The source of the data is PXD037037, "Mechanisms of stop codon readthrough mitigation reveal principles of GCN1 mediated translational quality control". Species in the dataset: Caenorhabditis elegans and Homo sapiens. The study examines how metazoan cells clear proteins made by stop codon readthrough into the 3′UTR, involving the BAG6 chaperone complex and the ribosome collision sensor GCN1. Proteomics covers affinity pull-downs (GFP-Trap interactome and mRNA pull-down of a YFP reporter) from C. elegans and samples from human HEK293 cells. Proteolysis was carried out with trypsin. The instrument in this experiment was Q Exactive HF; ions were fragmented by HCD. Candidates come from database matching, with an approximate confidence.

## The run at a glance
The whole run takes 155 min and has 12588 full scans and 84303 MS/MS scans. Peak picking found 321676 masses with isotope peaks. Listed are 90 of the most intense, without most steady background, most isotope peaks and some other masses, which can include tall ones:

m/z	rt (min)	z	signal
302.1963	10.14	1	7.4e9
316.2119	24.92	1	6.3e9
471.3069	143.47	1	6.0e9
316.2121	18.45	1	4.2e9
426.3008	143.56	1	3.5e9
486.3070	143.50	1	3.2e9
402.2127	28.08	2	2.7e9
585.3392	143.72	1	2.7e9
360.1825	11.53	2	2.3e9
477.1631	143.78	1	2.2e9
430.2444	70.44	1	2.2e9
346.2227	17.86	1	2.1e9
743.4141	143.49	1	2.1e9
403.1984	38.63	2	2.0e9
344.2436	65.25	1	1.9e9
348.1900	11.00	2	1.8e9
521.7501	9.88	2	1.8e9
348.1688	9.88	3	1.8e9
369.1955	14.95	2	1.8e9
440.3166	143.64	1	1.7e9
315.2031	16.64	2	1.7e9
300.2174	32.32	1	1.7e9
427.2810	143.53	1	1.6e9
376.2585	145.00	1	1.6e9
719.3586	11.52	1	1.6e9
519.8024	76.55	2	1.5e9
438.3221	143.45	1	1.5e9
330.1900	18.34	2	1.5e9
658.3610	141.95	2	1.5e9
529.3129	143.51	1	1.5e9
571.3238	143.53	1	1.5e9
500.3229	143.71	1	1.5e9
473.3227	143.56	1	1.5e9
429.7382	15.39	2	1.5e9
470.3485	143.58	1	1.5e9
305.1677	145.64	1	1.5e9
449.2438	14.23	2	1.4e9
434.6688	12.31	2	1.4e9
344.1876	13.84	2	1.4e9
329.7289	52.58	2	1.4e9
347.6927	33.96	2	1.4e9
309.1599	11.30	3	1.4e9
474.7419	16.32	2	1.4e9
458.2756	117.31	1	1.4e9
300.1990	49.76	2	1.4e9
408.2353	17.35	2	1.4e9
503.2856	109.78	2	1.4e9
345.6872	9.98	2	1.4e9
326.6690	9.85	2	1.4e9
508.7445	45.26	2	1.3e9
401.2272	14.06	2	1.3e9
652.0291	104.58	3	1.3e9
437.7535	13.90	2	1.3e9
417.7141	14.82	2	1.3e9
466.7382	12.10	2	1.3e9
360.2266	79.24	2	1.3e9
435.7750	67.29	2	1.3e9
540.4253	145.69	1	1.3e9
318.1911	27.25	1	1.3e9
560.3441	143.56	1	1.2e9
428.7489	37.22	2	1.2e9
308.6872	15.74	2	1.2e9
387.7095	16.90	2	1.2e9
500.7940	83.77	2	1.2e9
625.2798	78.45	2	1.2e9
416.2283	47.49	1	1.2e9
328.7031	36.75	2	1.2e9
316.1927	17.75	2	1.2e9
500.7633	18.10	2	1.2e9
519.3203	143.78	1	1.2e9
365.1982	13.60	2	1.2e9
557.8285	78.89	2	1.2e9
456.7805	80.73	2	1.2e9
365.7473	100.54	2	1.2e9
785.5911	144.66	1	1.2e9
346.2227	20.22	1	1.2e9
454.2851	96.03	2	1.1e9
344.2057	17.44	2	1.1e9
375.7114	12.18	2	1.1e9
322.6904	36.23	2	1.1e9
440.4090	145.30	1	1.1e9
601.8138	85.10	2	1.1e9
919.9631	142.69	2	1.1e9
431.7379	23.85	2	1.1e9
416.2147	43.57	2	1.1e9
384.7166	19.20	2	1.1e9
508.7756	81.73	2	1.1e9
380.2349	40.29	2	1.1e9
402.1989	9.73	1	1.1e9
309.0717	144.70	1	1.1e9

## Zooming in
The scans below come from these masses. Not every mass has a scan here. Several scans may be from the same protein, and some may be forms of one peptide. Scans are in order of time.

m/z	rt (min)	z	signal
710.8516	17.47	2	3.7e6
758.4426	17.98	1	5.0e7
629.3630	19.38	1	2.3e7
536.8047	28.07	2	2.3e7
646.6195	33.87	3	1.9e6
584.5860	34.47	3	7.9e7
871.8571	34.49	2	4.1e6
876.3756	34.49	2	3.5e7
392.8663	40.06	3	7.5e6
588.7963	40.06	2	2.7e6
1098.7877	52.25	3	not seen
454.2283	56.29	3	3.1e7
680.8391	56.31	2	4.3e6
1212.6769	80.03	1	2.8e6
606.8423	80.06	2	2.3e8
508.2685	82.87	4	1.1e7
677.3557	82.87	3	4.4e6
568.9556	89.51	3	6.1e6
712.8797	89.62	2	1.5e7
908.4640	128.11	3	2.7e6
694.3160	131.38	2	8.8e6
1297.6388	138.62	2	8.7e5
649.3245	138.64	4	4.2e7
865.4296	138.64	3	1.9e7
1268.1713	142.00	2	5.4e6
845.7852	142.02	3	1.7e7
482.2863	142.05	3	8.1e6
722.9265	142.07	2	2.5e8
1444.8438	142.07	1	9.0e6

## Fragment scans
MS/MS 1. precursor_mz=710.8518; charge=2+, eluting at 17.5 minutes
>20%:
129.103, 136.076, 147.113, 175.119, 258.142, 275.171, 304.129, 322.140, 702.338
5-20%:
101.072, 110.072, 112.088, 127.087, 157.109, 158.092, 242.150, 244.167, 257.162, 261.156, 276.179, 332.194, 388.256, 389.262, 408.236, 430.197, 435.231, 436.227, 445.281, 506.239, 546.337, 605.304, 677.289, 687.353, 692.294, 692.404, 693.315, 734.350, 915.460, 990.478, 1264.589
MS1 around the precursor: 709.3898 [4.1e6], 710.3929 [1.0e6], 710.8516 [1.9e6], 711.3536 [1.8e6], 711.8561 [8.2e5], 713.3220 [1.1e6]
Shortlist:
  RGYEVEQQQQR: 0.99
From: Vitellogenin-2 (vit-2, P05690)
Peak identities:
mz,ion
101.072,imm. Q
112.088,imm. R-NH3
136.076,imm. Y
157.109,y1-H2O
158.092,y1-NH3
175.119,y1
506.239,b4
605.304,b5
687.353,y5
702.338,precursor-NH3(2+)
734.350,b6
915.460,y7
990.478,b8
1264.589,y10

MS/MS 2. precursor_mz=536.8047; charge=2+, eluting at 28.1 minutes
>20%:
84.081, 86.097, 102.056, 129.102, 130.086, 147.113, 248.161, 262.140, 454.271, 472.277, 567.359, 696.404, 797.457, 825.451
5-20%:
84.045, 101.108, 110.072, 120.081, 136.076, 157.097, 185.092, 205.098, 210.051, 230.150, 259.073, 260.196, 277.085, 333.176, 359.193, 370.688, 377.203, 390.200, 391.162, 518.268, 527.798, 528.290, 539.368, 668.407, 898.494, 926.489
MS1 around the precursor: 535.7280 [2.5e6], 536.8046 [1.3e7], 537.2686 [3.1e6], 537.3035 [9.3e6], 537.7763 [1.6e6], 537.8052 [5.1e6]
Shortlist:
  RSPILEETK: 0.99
From: Vitellogenin-2 (vit-2, P05690) (or a close relative)
Peak identities:
mz,ion
84.045,imm. E-H2O
84.081,imm. K-NH3
86.097,imm. L/I
101.108,imm. K
102.056,imm. E
129.102,y1-H2O
130.086,y1-NH3
147.113,y1
157.097,int(SP-CO)
185.092,int(SP)
230.150,y2-H2O
248.161,y2
359.193,y3-H2O
377.203,y3
454.271,b4
527.798,precursor-H2O(2+)
528.290,precursor-NH3(2+)
539.368,a5
567.359,b5
668.407,a6
696.404,b6
797.457,a7
825.451,b7
898.494,y8-H2O
926.489,b8

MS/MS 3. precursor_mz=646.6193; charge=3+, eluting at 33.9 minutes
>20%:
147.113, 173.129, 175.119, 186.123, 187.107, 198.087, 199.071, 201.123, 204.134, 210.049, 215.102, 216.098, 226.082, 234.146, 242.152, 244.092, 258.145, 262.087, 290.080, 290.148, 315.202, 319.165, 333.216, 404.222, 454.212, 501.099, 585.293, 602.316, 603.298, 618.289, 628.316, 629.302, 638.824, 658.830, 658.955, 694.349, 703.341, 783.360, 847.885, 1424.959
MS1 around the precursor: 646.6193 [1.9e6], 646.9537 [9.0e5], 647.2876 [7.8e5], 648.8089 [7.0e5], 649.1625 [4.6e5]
Shortlist:
  NEEC[Carbamidomethyl]EAEEERLSEK[Carboxymethyl]K: 0.70
  NEEC[Carbamidomethyl]EAEEERLSEKK[Carboxymethyl]: 0.05
From: Vitellogenin-2 (vit-2, P05690) (or a close relative), if the peptide is right
Peak identities, assuming the first:
mz,ion
147.113,y1
216.098,a2
226.082,b2-H2O
244.092,b2
315.202,y2-H2O
333.216,y2
603.298,y9(2+)
638.824,y10(2+)
694.349,y11-H2O(2+)
703.341,y11(2+)
783.360,y12(2+)
847.885,y13(2+)

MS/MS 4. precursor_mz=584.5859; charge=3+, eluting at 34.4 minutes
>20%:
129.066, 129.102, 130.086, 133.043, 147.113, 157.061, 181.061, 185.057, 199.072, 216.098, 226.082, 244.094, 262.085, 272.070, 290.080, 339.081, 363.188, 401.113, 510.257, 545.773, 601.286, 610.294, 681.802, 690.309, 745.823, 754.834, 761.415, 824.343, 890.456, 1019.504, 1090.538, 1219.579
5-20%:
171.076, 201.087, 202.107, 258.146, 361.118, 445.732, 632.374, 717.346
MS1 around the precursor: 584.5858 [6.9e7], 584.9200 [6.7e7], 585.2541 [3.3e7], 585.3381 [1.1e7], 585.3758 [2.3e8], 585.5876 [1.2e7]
Shortlist:
  NEEC[Carbamidomethyl]EAEEERLSEK: 0.99
From: Vitellogenin-2 (vit-2, P05690) (or a close relative)
Peak identities:
mz,ion
129.102,y1-H2O
130.086,y1-NH3
133.043,imm. C(cam)
147.113,y1
201.087,int(EA)
216.098,a2
226.082,b2-H2O
244.094,b2
258.146,y2-H2O
262.085,int(EC[Carbamidomethyl]-CO)
272.070,int(EC[Carbamidomethyl]-H2O)
290.080,int(EC[Carbamidomethyl])
361.118,int(C[Carbamidomethyl]EA)
363.188,y3
445.732,y7(2+)
510.257,y8(2+)
545.773,y9(2+)
601.286,y10-H2O(2+)
610.294,y10(2+)
632.374,y5
681.802,y11-NH3(2+)
690.309,y11(2+)
745.823,y12-H2O(2+)
754.834,y12(2+)
761.415,y6
890.456,y7
1019.504,y8
1090.538,y9
1219.579,y10

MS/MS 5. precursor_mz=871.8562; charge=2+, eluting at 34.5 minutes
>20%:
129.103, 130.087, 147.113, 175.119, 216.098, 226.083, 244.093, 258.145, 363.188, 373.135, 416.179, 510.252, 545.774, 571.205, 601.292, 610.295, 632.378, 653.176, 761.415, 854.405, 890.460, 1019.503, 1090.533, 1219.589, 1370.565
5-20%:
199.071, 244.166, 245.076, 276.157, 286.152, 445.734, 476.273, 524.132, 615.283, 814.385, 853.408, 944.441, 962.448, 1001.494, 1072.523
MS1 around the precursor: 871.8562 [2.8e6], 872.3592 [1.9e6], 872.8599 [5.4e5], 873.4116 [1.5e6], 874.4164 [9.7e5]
Against scan 4, the neutral mass is about 9.04 Da lighter. Recurring here: scan 4's y7, y7(2+), y8, y8(2+), y9, y9(2+), y10 and y10(2+).
Shortlist:
  NEEC[Trioxidation]EAEEERLSEK: 0.90
From: Vitellogenin-2 (vit-2, P05690) (or a close relative)
Peak identities:
mz,ion
129.103,y1-H2O
130.087,y1-NH3
147.113,y1
216.098,a2
226.083,b2-H2O
244.093,b2
258.145,y2-H2O
276.157,y2
286.152,int(ER)
363.188,y3
373.135,b3
445.734,y7(2+)
476.273,y4
510.252,y8(2+)
524.132,b4
545.774,y9(2+)
601.292,y10-H2O(2+)
610.295,y10(2+)
632.378,y5
653.176,b5
761.415,y6
890.460,y7
1001.494,y8-H2O
1019.503,y8
1072.523,y9-H2O
1090.533,y9
1219.589,y10
1370.565,y11

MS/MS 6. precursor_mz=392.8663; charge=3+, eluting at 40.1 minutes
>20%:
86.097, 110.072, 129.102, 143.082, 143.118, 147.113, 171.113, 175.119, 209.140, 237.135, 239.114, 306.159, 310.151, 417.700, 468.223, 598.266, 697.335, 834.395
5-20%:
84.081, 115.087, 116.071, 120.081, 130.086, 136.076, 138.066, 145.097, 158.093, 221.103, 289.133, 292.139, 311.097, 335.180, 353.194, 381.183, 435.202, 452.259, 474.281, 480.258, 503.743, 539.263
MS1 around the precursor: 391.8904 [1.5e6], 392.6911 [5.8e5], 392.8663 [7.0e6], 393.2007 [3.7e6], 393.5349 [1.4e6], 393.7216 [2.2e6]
Shortlist:
  VAATHVYEMR: 0.99
From: Vitellogenin-2 (vit-2, P05690) (or a close relative)
Peak identities:
mz,ion
110.072,imm. H
115.087,int(AA-CO)
136.076,imm. Y
143.082,int(AA)
143.118,a2
158.093,y1-NH3
171.113,b2
175.119,y1
209.140,int(HV-CO)
221.103,int(TH-H2O)
237.135,int(HV)
239.114,int(TH)
289.133,y2-NH3
292.139,int(ATH-H2O)
306.159,y2
310.151,int(ATH)
417.700,y6(2+)
435.202,y3
452.259,a5
468.223,y7(2+)
480.258,b5
503.743,y8(2+)
539.263,y9(2+)
598.266,y4
697.335,y5
834.395,y6

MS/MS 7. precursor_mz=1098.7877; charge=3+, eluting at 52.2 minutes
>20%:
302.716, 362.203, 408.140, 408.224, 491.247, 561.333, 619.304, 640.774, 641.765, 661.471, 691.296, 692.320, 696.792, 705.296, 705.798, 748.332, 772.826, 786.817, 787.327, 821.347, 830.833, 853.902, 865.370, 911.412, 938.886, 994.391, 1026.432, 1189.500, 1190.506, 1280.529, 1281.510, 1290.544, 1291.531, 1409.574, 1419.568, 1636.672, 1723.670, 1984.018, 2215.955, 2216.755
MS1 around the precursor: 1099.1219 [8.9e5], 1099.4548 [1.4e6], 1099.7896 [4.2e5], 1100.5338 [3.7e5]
Shortlist:
  KYERDEEQSDEYSSEETYDYEQENTK: 0.90
From: Vitellogenin-2 (vit-2, P05690)
Peak identities:
mz,ion
362.203,y3
408.140,int(DEY)
491.247,y4
619.304,y5
640.774,b10(2+)
696.792,b11-NH3(2+)
705.296,b11(2+)
705.798,b11(2+) iso1
786.817,b12(2+)
821.347,b13-H2O(2+)
911.412,y7
994.391,b16-NH3(2+)
1026.432,y8
1189.500,y9
1190.506,y9 iso1
1280.529,b10
1290.544,y10
1409.574,b11
1419.568,y11

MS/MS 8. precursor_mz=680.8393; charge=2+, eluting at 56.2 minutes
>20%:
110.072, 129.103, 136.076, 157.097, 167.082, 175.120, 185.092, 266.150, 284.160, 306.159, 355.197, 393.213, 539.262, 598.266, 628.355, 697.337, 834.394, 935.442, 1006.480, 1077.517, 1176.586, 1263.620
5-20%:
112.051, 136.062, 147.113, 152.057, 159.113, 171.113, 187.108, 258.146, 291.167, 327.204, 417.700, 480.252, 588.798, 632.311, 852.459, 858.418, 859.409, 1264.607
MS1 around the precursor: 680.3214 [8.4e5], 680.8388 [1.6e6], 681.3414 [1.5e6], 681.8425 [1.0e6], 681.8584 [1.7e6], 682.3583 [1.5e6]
Compared with scan 6, the neutral mass is about 184.09 Da heavier. The peaks in common include that scan's y1, y2, y4, y5, y6, y6(2+) and y9(2+). Moved by the same mass: scan 6's b2 to 355.197 (b4 here).
Shortlist:
  PSVAATHVYEMR: 0.99
From: Vitellogenin-2 (vit-2, P05690) (or a close relative)
Peak identities:
mz,ion
110.072,imm. H
136.076,imm. Y
157.097,a2
159.113,int(SV-CO)
167.082,b2-H2O
171.113,int(VA)
175.120,y1
185.092,b2
187.108,int(SV)
258.146,int(SVA)
266.150,b3-H2O
284.160,b3
306.159,y2
327.204,a4
355.197,b4
417.700,y6(2+)
539.262,y9(2+)
588.798,y10(2+)
598.266,y4
632.311,y11(2+)
697.337,y5
834.394,y6
935.442,y7
1006.480,y8
1077.517,y9
1176.586,y10
1263.620,y11

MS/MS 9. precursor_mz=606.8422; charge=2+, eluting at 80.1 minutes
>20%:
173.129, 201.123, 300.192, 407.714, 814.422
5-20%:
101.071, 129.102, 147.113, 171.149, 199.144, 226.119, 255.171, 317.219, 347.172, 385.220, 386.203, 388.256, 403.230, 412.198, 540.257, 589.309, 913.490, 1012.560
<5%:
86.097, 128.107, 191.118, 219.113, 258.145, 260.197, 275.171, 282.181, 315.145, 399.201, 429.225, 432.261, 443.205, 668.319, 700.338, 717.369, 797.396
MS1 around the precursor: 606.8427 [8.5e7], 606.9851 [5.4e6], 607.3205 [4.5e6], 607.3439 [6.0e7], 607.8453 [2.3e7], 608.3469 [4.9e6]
Shortlist:
  TVVVPQWQQK: 0.99
From: Vitellogenin-2 (vit-2, P05690) (or a close relative)
Peak identities:
mz,ion
101.071,imm. Q
129.102,y1-H2O
147.113,y1
171.149,int(VV-CO)
173.129,a2
199.144,int(VV)
201.123,b2
226.119,int(PQ)
258.145,y2-NH3
275.171,y2
282.181,b3-H2O
300.192,b3
315.145,int(QW)
385.220,y3-H2O
386.203,y3-NH3
399.201,y6-NH3(2+)
403.230,y3
407.714,y6(2+)
412.198,int(PQW)
443.205,int(QWQ)
540.257,int(PQWQ)
589.309,y4
668.319,int(PQWQQ)
700.338,y5-NH3
717.369,y5
797.396,y6-NH3
814.422,y6
913.490,y7
1012.560,y8

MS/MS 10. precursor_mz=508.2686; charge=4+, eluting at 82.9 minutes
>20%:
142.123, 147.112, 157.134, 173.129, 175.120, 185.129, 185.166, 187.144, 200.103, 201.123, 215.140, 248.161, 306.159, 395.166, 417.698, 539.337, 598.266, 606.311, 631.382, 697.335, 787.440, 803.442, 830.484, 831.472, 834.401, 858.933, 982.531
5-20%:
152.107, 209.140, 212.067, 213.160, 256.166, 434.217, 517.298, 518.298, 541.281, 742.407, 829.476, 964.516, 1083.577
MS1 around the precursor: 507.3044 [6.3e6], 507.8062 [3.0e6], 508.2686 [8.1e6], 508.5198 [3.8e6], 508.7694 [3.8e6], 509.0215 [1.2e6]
Compared with scan 8, the neutral mass is about 669.38 Da heavier. Shared peaks include scan 8's y1, y2, y4, y5, y6 and y6(2+).
Shortlist:
  LTVEARPSVAATHVYEMR: 0.90
From: Vitellogenin-2 (vit-2, P05690) (or a close relative)
Peak identities:
mz,ion
175.120,y1
187.144,a2
215.140,b2
306.159,y2
417.698,y6(2+)
598.266,y4
697.335,y5
834.401,y6
858.933,y15(2+)

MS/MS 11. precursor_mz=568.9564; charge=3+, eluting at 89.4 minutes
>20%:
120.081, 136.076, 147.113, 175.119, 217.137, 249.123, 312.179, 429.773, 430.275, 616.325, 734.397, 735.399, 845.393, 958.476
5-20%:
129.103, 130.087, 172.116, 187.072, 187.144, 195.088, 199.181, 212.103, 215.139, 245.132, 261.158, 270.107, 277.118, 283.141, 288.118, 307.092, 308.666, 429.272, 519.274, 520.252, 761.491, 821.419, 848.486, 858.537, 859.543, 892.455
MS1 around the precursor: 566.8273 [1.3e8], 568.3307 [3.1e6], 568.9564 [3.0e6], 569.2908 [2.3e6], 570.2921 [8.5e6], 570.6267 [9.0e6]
Shortlist:
  NPEVGHILNDPNVMR: 0.90
From: Ubiquilin (ubql-1, G5EFF7)
Peak identities:
mz,ion
175.119,y1
212.103,b2
308.666,y5(2+)
519.274,y4
520.252,int(PEVGH)
616.325,y5
845.393,y7
958.476,y8

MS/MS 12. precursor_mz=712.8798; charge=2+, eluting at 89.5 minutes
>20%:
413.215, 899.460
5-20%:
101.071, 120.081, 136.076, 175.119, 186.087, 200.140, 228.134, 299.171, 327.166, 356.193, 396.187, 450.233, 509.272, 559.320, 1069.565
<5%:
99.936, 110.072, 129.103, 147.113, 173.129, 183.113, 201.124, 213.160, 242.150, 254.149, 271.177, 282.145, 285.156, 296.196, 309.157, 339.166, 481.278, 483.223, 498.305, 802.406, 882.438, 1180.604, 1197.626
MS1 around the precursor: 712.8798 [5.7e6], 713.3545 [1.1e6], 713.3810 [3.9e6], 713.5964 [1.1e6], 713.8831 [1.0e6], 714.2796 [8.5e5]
Shortlist:
  NLQGIPGGEAALER: 0.99
From: Ubiquilin (ubql-1, G5EFF7)
Peak identities:
mz,ion
101.071,imm. Q
175.119,y1
186.087,int(QG)
200.140,a2
228.134,b2
242.150,int(LQ)
299.171,int(LQG)
339.166,b3-NH3
356.193,b3
396.187,b4-NH3
413.215,b4
450.233,y9(2+)
483.223,int(PGGEAA)
509.272,b5-NH3
559.320,y5
802.406,y8
882.438,y9-NH3
899.460,y9
1069.565,y11
1180.604,y12-NH3
1197.626,y12

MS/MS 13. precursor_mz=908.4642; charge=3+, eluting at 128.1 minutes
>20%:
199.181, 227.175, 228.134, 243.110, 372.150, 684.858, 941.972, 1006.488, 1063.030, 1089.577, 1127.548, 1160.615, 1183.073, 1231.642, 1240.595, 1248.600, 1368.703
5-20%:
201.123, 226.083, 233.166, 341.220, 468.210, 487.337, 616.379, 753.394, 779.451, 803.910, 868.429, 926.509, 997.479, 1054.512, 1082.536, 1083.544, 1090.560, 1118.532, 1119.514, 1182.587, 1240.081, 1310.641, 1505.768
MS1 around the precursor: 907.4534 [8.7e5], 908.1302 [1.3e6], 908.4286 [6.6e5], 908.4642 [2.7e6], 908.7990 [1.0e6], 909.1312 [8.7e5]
Shortlist:
  LLNQELEFETHHAAYFYEAIRK picked at isotope +1: 0.99
From: Vitellogenin-2 (vit-2, P05690)
Peak identities:
mz,ion
199.181,a2
227.175,b2
228.134,int(LN)
243.110,int(NQ)
341.220,b3
372.150,int(NQE)
487.337,y4
616.379,y5
684.858,y11(2+)
753.394,y12(2+)
779.451,y6
803.910,y13(2+)
868.429,y14(2+)
926.509,y7
941.972,y15(2+)
997.479,y16-H2O(2+)
1006.488,y16(2+)
1054.512,y17-NH3(2+)
1063.030,y17(2+)
1089.577,y8
1118.532,b18(2+)
1127.548,y18(2+)
1160.615,y9
1182.587,y19-H2O(2+)
1183.073,y19-NH3(2+)
1231.642,y10
1240.081,y20-NH3(2+)
1248.600,y20(2+)
1368.703,y11
1505.768,y12

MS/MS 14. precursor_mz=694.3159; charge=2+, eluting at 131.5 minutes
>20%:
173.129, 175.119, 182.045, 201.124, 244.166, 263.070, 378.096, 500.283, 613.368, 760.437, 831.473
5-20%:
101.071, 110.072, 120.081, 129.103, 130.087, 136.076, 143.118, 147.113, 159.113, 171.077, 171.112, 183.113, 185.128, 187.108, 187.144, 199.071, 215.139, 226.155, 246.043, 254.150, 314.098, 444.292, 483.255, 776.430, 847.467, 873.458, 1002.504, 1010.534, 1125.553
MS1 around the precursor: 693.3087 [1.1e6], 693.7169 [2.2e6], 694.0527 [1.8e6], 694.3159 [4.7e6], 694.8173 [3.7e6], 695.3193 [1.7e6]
Shortlist: no peptide assigned

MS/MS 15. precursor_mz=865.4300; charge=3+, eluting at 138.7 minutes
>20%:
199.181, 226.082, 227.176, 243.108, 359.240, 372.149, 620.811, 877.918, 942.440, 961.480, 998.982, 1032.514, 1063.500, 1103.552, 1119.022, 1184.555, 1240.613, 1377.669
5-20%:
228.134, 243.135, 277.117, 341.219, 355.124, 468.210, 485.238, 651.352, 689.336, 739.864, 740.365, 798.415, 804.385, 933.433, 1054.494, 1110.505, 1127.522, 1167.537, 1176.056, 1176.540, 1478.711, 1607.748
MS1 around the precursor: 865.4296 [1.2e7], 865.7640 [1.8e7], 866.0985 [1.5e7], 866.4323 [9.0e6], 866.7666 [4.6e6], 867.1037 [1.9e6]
Shortlist:
  LLNQELEFETHHAAYFYEAIR: 0.99
From: Vitellogenin-2 (vit-2, P05690)
Peak identities:
mz,ion
199.181,a2
227.176,b2
228.134,int(LN)
243.108,int(NQ)
243.135,int(EL)
277.117,int(EF)
341.219,b3
359.240,y3
372.149,int(NQE)
485.238,int(LNQE)
620.811,y10(2+)
651.352,y5
689.336,y11(2+)
739.864,y12(2+)
740.365,y12(2+) iso1
798.415,y6
804.385,y13(2+)
877.918,y14(2+)
933.433,y15-H2O(2+)
942.440,y15(2+)
961.480,y7
998.982,y16(2+)
1032.514,y8
1054.494,y17-H2O(2+)
1063.500,y17(2+)
1103.552,y9
1119.022,y18-NH3(2+)
1127.522,y18(2+)
1184.555,y19(2+)
1240.613,y10
1377.669,y11
1478.711,y12
1607.748,y13

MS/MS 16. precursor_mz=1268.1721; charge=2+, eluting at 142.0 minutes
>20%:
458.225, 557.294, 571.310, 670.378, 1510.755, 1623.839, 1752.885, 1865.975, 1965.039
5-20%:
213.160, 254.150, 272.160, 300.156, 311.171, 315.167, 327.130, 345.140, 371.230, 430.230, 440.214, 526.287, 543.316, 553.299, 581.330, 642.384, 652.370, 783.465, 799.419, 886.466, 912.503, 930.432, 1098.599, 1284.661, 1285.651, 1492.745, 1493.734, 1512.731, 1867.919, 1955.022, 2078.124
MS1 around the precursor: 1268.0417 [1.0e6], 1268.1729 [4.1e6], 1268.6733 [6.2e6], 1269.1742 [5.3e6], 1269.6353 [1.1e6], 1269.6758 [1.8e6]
Shortlist:
  LGESAIVIELPEGEVRFDGYTIK: 0.90
From: Vitellogenin-2 (vit-2, P05690)
Peak identities:
mz,ion
213.160,int(IV)
272.160,a3
300.156,b3
345.140,int(GESA)
371.230,int(SAIV)
430.230,a5
440.214,b5-H2O
458.225,b5
543.316,a6
553.299,b6-H2O
571.310,b6
581.330,y5
642.384,a7
652.370,b7-H2O
670.378,b7
783.465,b8
912.503,b9
1098.599,y9
1284.661,y11
1492.745,y13-H2O
1493.734,y13-NH3
1510.755,y13
1623.839,y14
1752.885,y15
1865.975,y16
1955.022,b18
1965.039,y17
2078.124,y18

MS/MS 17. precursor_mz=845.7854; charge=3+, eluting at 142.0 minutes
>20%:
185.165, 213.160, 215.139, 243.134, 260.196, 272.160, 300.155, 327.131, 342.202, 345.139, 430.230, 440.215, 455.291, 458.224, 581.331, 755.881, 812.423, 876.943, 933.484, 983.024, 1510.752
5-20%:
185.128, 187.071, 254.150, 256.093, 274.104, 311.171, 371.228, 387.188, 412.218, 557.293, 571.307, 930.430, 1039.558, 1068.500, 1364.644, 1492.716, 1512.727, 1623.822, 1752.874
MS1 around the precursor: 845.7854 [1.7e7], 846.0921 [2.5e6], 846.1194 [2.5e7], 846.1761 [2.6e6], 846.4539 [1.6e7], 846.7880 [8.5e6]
Same neutral mass as scan 16, in a different charge state and at about the same time. The peaks in common include scan 16's b3, b5, b6, y5, y13, y14 and y15.
Shortlist:
  LGESAIVIELPEGEVRFDGYTIK: 0.90
From: Vitellogenin-2 (vit-2, P05690)
Peak identities:
mz,ion
185.128,int(AI)
185.165,int(IV-CO)
187.071,int(GE)
213.160,int(IV)
215.139,int(TI)
243.134,int(IE)
256.093,int(GES-H2O)
260.196,y2
272.160,a3
274.104,int(GES)
300.155,b3
342.202,int(VIE)
345.139,int(GESA)
371.228,int(SAIV)
387.188,b4
430.230,a5
440.215,b5-H2O
458.224,b5
571.307,b6
581.331,y5
755.881,y13(2+)
812.423,y14(2+)
876.943,y15(2+)
933.484,y16(2+)
983.024,y17(2+)
1039.558,y18(2+)
1510.752,y13
1623.822,y14
1752.874,y15

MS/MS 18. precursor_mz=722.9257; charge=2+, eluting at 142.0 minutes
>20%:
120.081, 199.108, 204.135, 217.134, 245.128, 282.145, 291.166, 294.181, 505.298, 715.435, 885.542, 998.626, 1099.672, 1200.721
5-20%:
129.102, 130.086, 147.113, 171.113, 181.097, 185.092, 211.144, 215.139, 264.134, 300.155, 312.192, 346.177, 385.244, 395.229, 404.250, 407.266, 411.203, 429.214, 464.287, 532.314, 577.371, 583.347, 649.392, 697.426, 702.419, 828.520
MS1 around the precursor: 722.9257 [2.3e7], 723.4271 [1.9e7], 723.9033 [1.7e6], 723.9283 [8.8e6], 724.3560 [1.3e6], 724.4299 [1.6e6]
Shortlist:
  FPTTLGLPLTISGK: 0.99
From: Vitellogenin-2 (vit-2, P05690)
Peak identities:
mz,ion
120.081,imm. F
129.102,y1-H2O
130.086,y1-NH3
147.113,y1
171.113,int(LG)
181.097,int(PT-H2O)
199.108,int(PT)
204.135,y2
211.144,int(LP)
215.139,int(TL)
217.134,a2
245.128,b2
282.145,int(PTT-H2O)
291.166,y3
294.181,int(PLT-H2O)
300.155,int(PTT)
312.192,int(PLT)
346.177,b3
385.244,int(TLGL)
404.250,y4
429.214,b4-H2O
505.298,y5
583.347,int(PTTLGL)
649.392,y13(2+)
697.426,y7-H2O
715.435,y7
828.520,y8
885.542,y9
998.626,y10
1099.672,y11
1200.721,y12

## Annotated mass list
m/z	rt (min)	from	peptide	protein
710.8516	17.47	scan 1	RGYEVEQQQQR	vit-2
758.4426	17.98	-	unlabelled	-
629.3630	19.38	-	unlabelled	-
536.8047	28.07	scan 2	RSPILEETK	vit-2 (or a close relative)
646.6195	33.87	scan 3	NEEC[Carbamidomethyl]EAEEERLSEK[Carboxymethyl]K (uncertain)	vit-2 (or a close relative), if the peptide is right
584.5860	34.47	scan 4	NEEC[Carbamidomethyl]EAEEERLSEK	vit-2 (or a close relative)
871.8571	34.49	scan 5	NEEC[Trioxidation]EAEEERLSEK	vit-2 (or a close relative)
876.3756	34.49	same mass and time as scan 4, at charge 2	NEEC[Carbamidomethyl]EAEEERLSEK	vit-2 (or a close relative)
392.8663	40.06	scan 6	VAATHVYEMR	vit-2 (or a close relative)
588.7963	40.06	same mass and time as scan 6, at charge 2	VAATHVYEMR	vit-2 (or a close relative)
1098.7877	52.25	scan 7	KYERDEEQSDEYSSEETYDYEQENTK	vit-2
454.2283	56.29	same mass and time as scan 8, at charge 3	PSVAATHVYEMR	vit-2 (or a close relative)
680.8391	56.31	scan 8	PSVAATHVYEMR	vit-2 (or a close relative)
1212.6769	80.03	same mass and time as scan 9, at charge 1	TVVVPQWQQK	vit-2 (or a close relative)
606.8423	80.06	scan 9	TVVVPQWQQK	vit-2 (or a close relative)
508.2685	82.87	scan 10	LTVEARPSVAATHVYEMR	vit-2 (or a close relative)
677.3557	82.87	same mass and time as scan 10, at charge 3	LTVEARPSVAATHVYEMR	vit-2 (or a close relative)
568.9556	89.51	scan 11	NPEVGHILNDPNVMR	ubql-1
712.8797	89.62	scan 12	NLQGIPGGEAALER	ubql-1
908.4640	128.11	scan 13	LLNQELEFETHHAAYFYEAIRK picked at isotope +1	vit-2
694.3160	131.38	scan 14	unlabelled	-
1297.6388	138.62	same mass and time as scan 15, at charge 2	LLNQELEFETHHAAYFYEAIR	vit-2
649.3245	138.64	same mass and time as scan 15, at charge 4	LLNQELEFETHHAAYFYEAIR	vit-2
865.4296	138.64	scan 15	LLNQELEFETHHAAYFYEAIR	vit-2
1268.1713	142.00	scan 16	LGESAIVIELPEGEVRFDGYTIK	vit-2
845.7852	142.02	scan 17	LGESAIVIELPEGEVRFDGYTIK	vit-2
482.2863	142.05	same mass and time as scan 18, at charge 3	FPTTLGLPLTISGK	vit-2
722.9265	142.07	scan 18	FPTTLGLPLTISGK	vit-2
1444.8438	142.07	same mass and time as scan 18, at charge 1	FPTTLGLPLTISGK	vit-2

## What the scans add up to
- Scans 1, 2, 4, 5, 6, 7, 8, 9, 10, 13, 15, 16, 17 and 18: 12 peptides of Vitellogenin-2 (vit-2, P05690). These scans cover residues 812-847, 869-886, 963-972, 1115-1123, 1402-1424, 1473-1486, 1491-1516 and 1555-1565 of its 1613 residues. 6 of the peptides could also come from a close relative. Scan 3 may belong here too.
- Scans 11 and 12: 2 peptides of Ubiquilin (ubql-1, G5EFF7). These scans cover residues 171-185 and 210-223 of its 502 residues.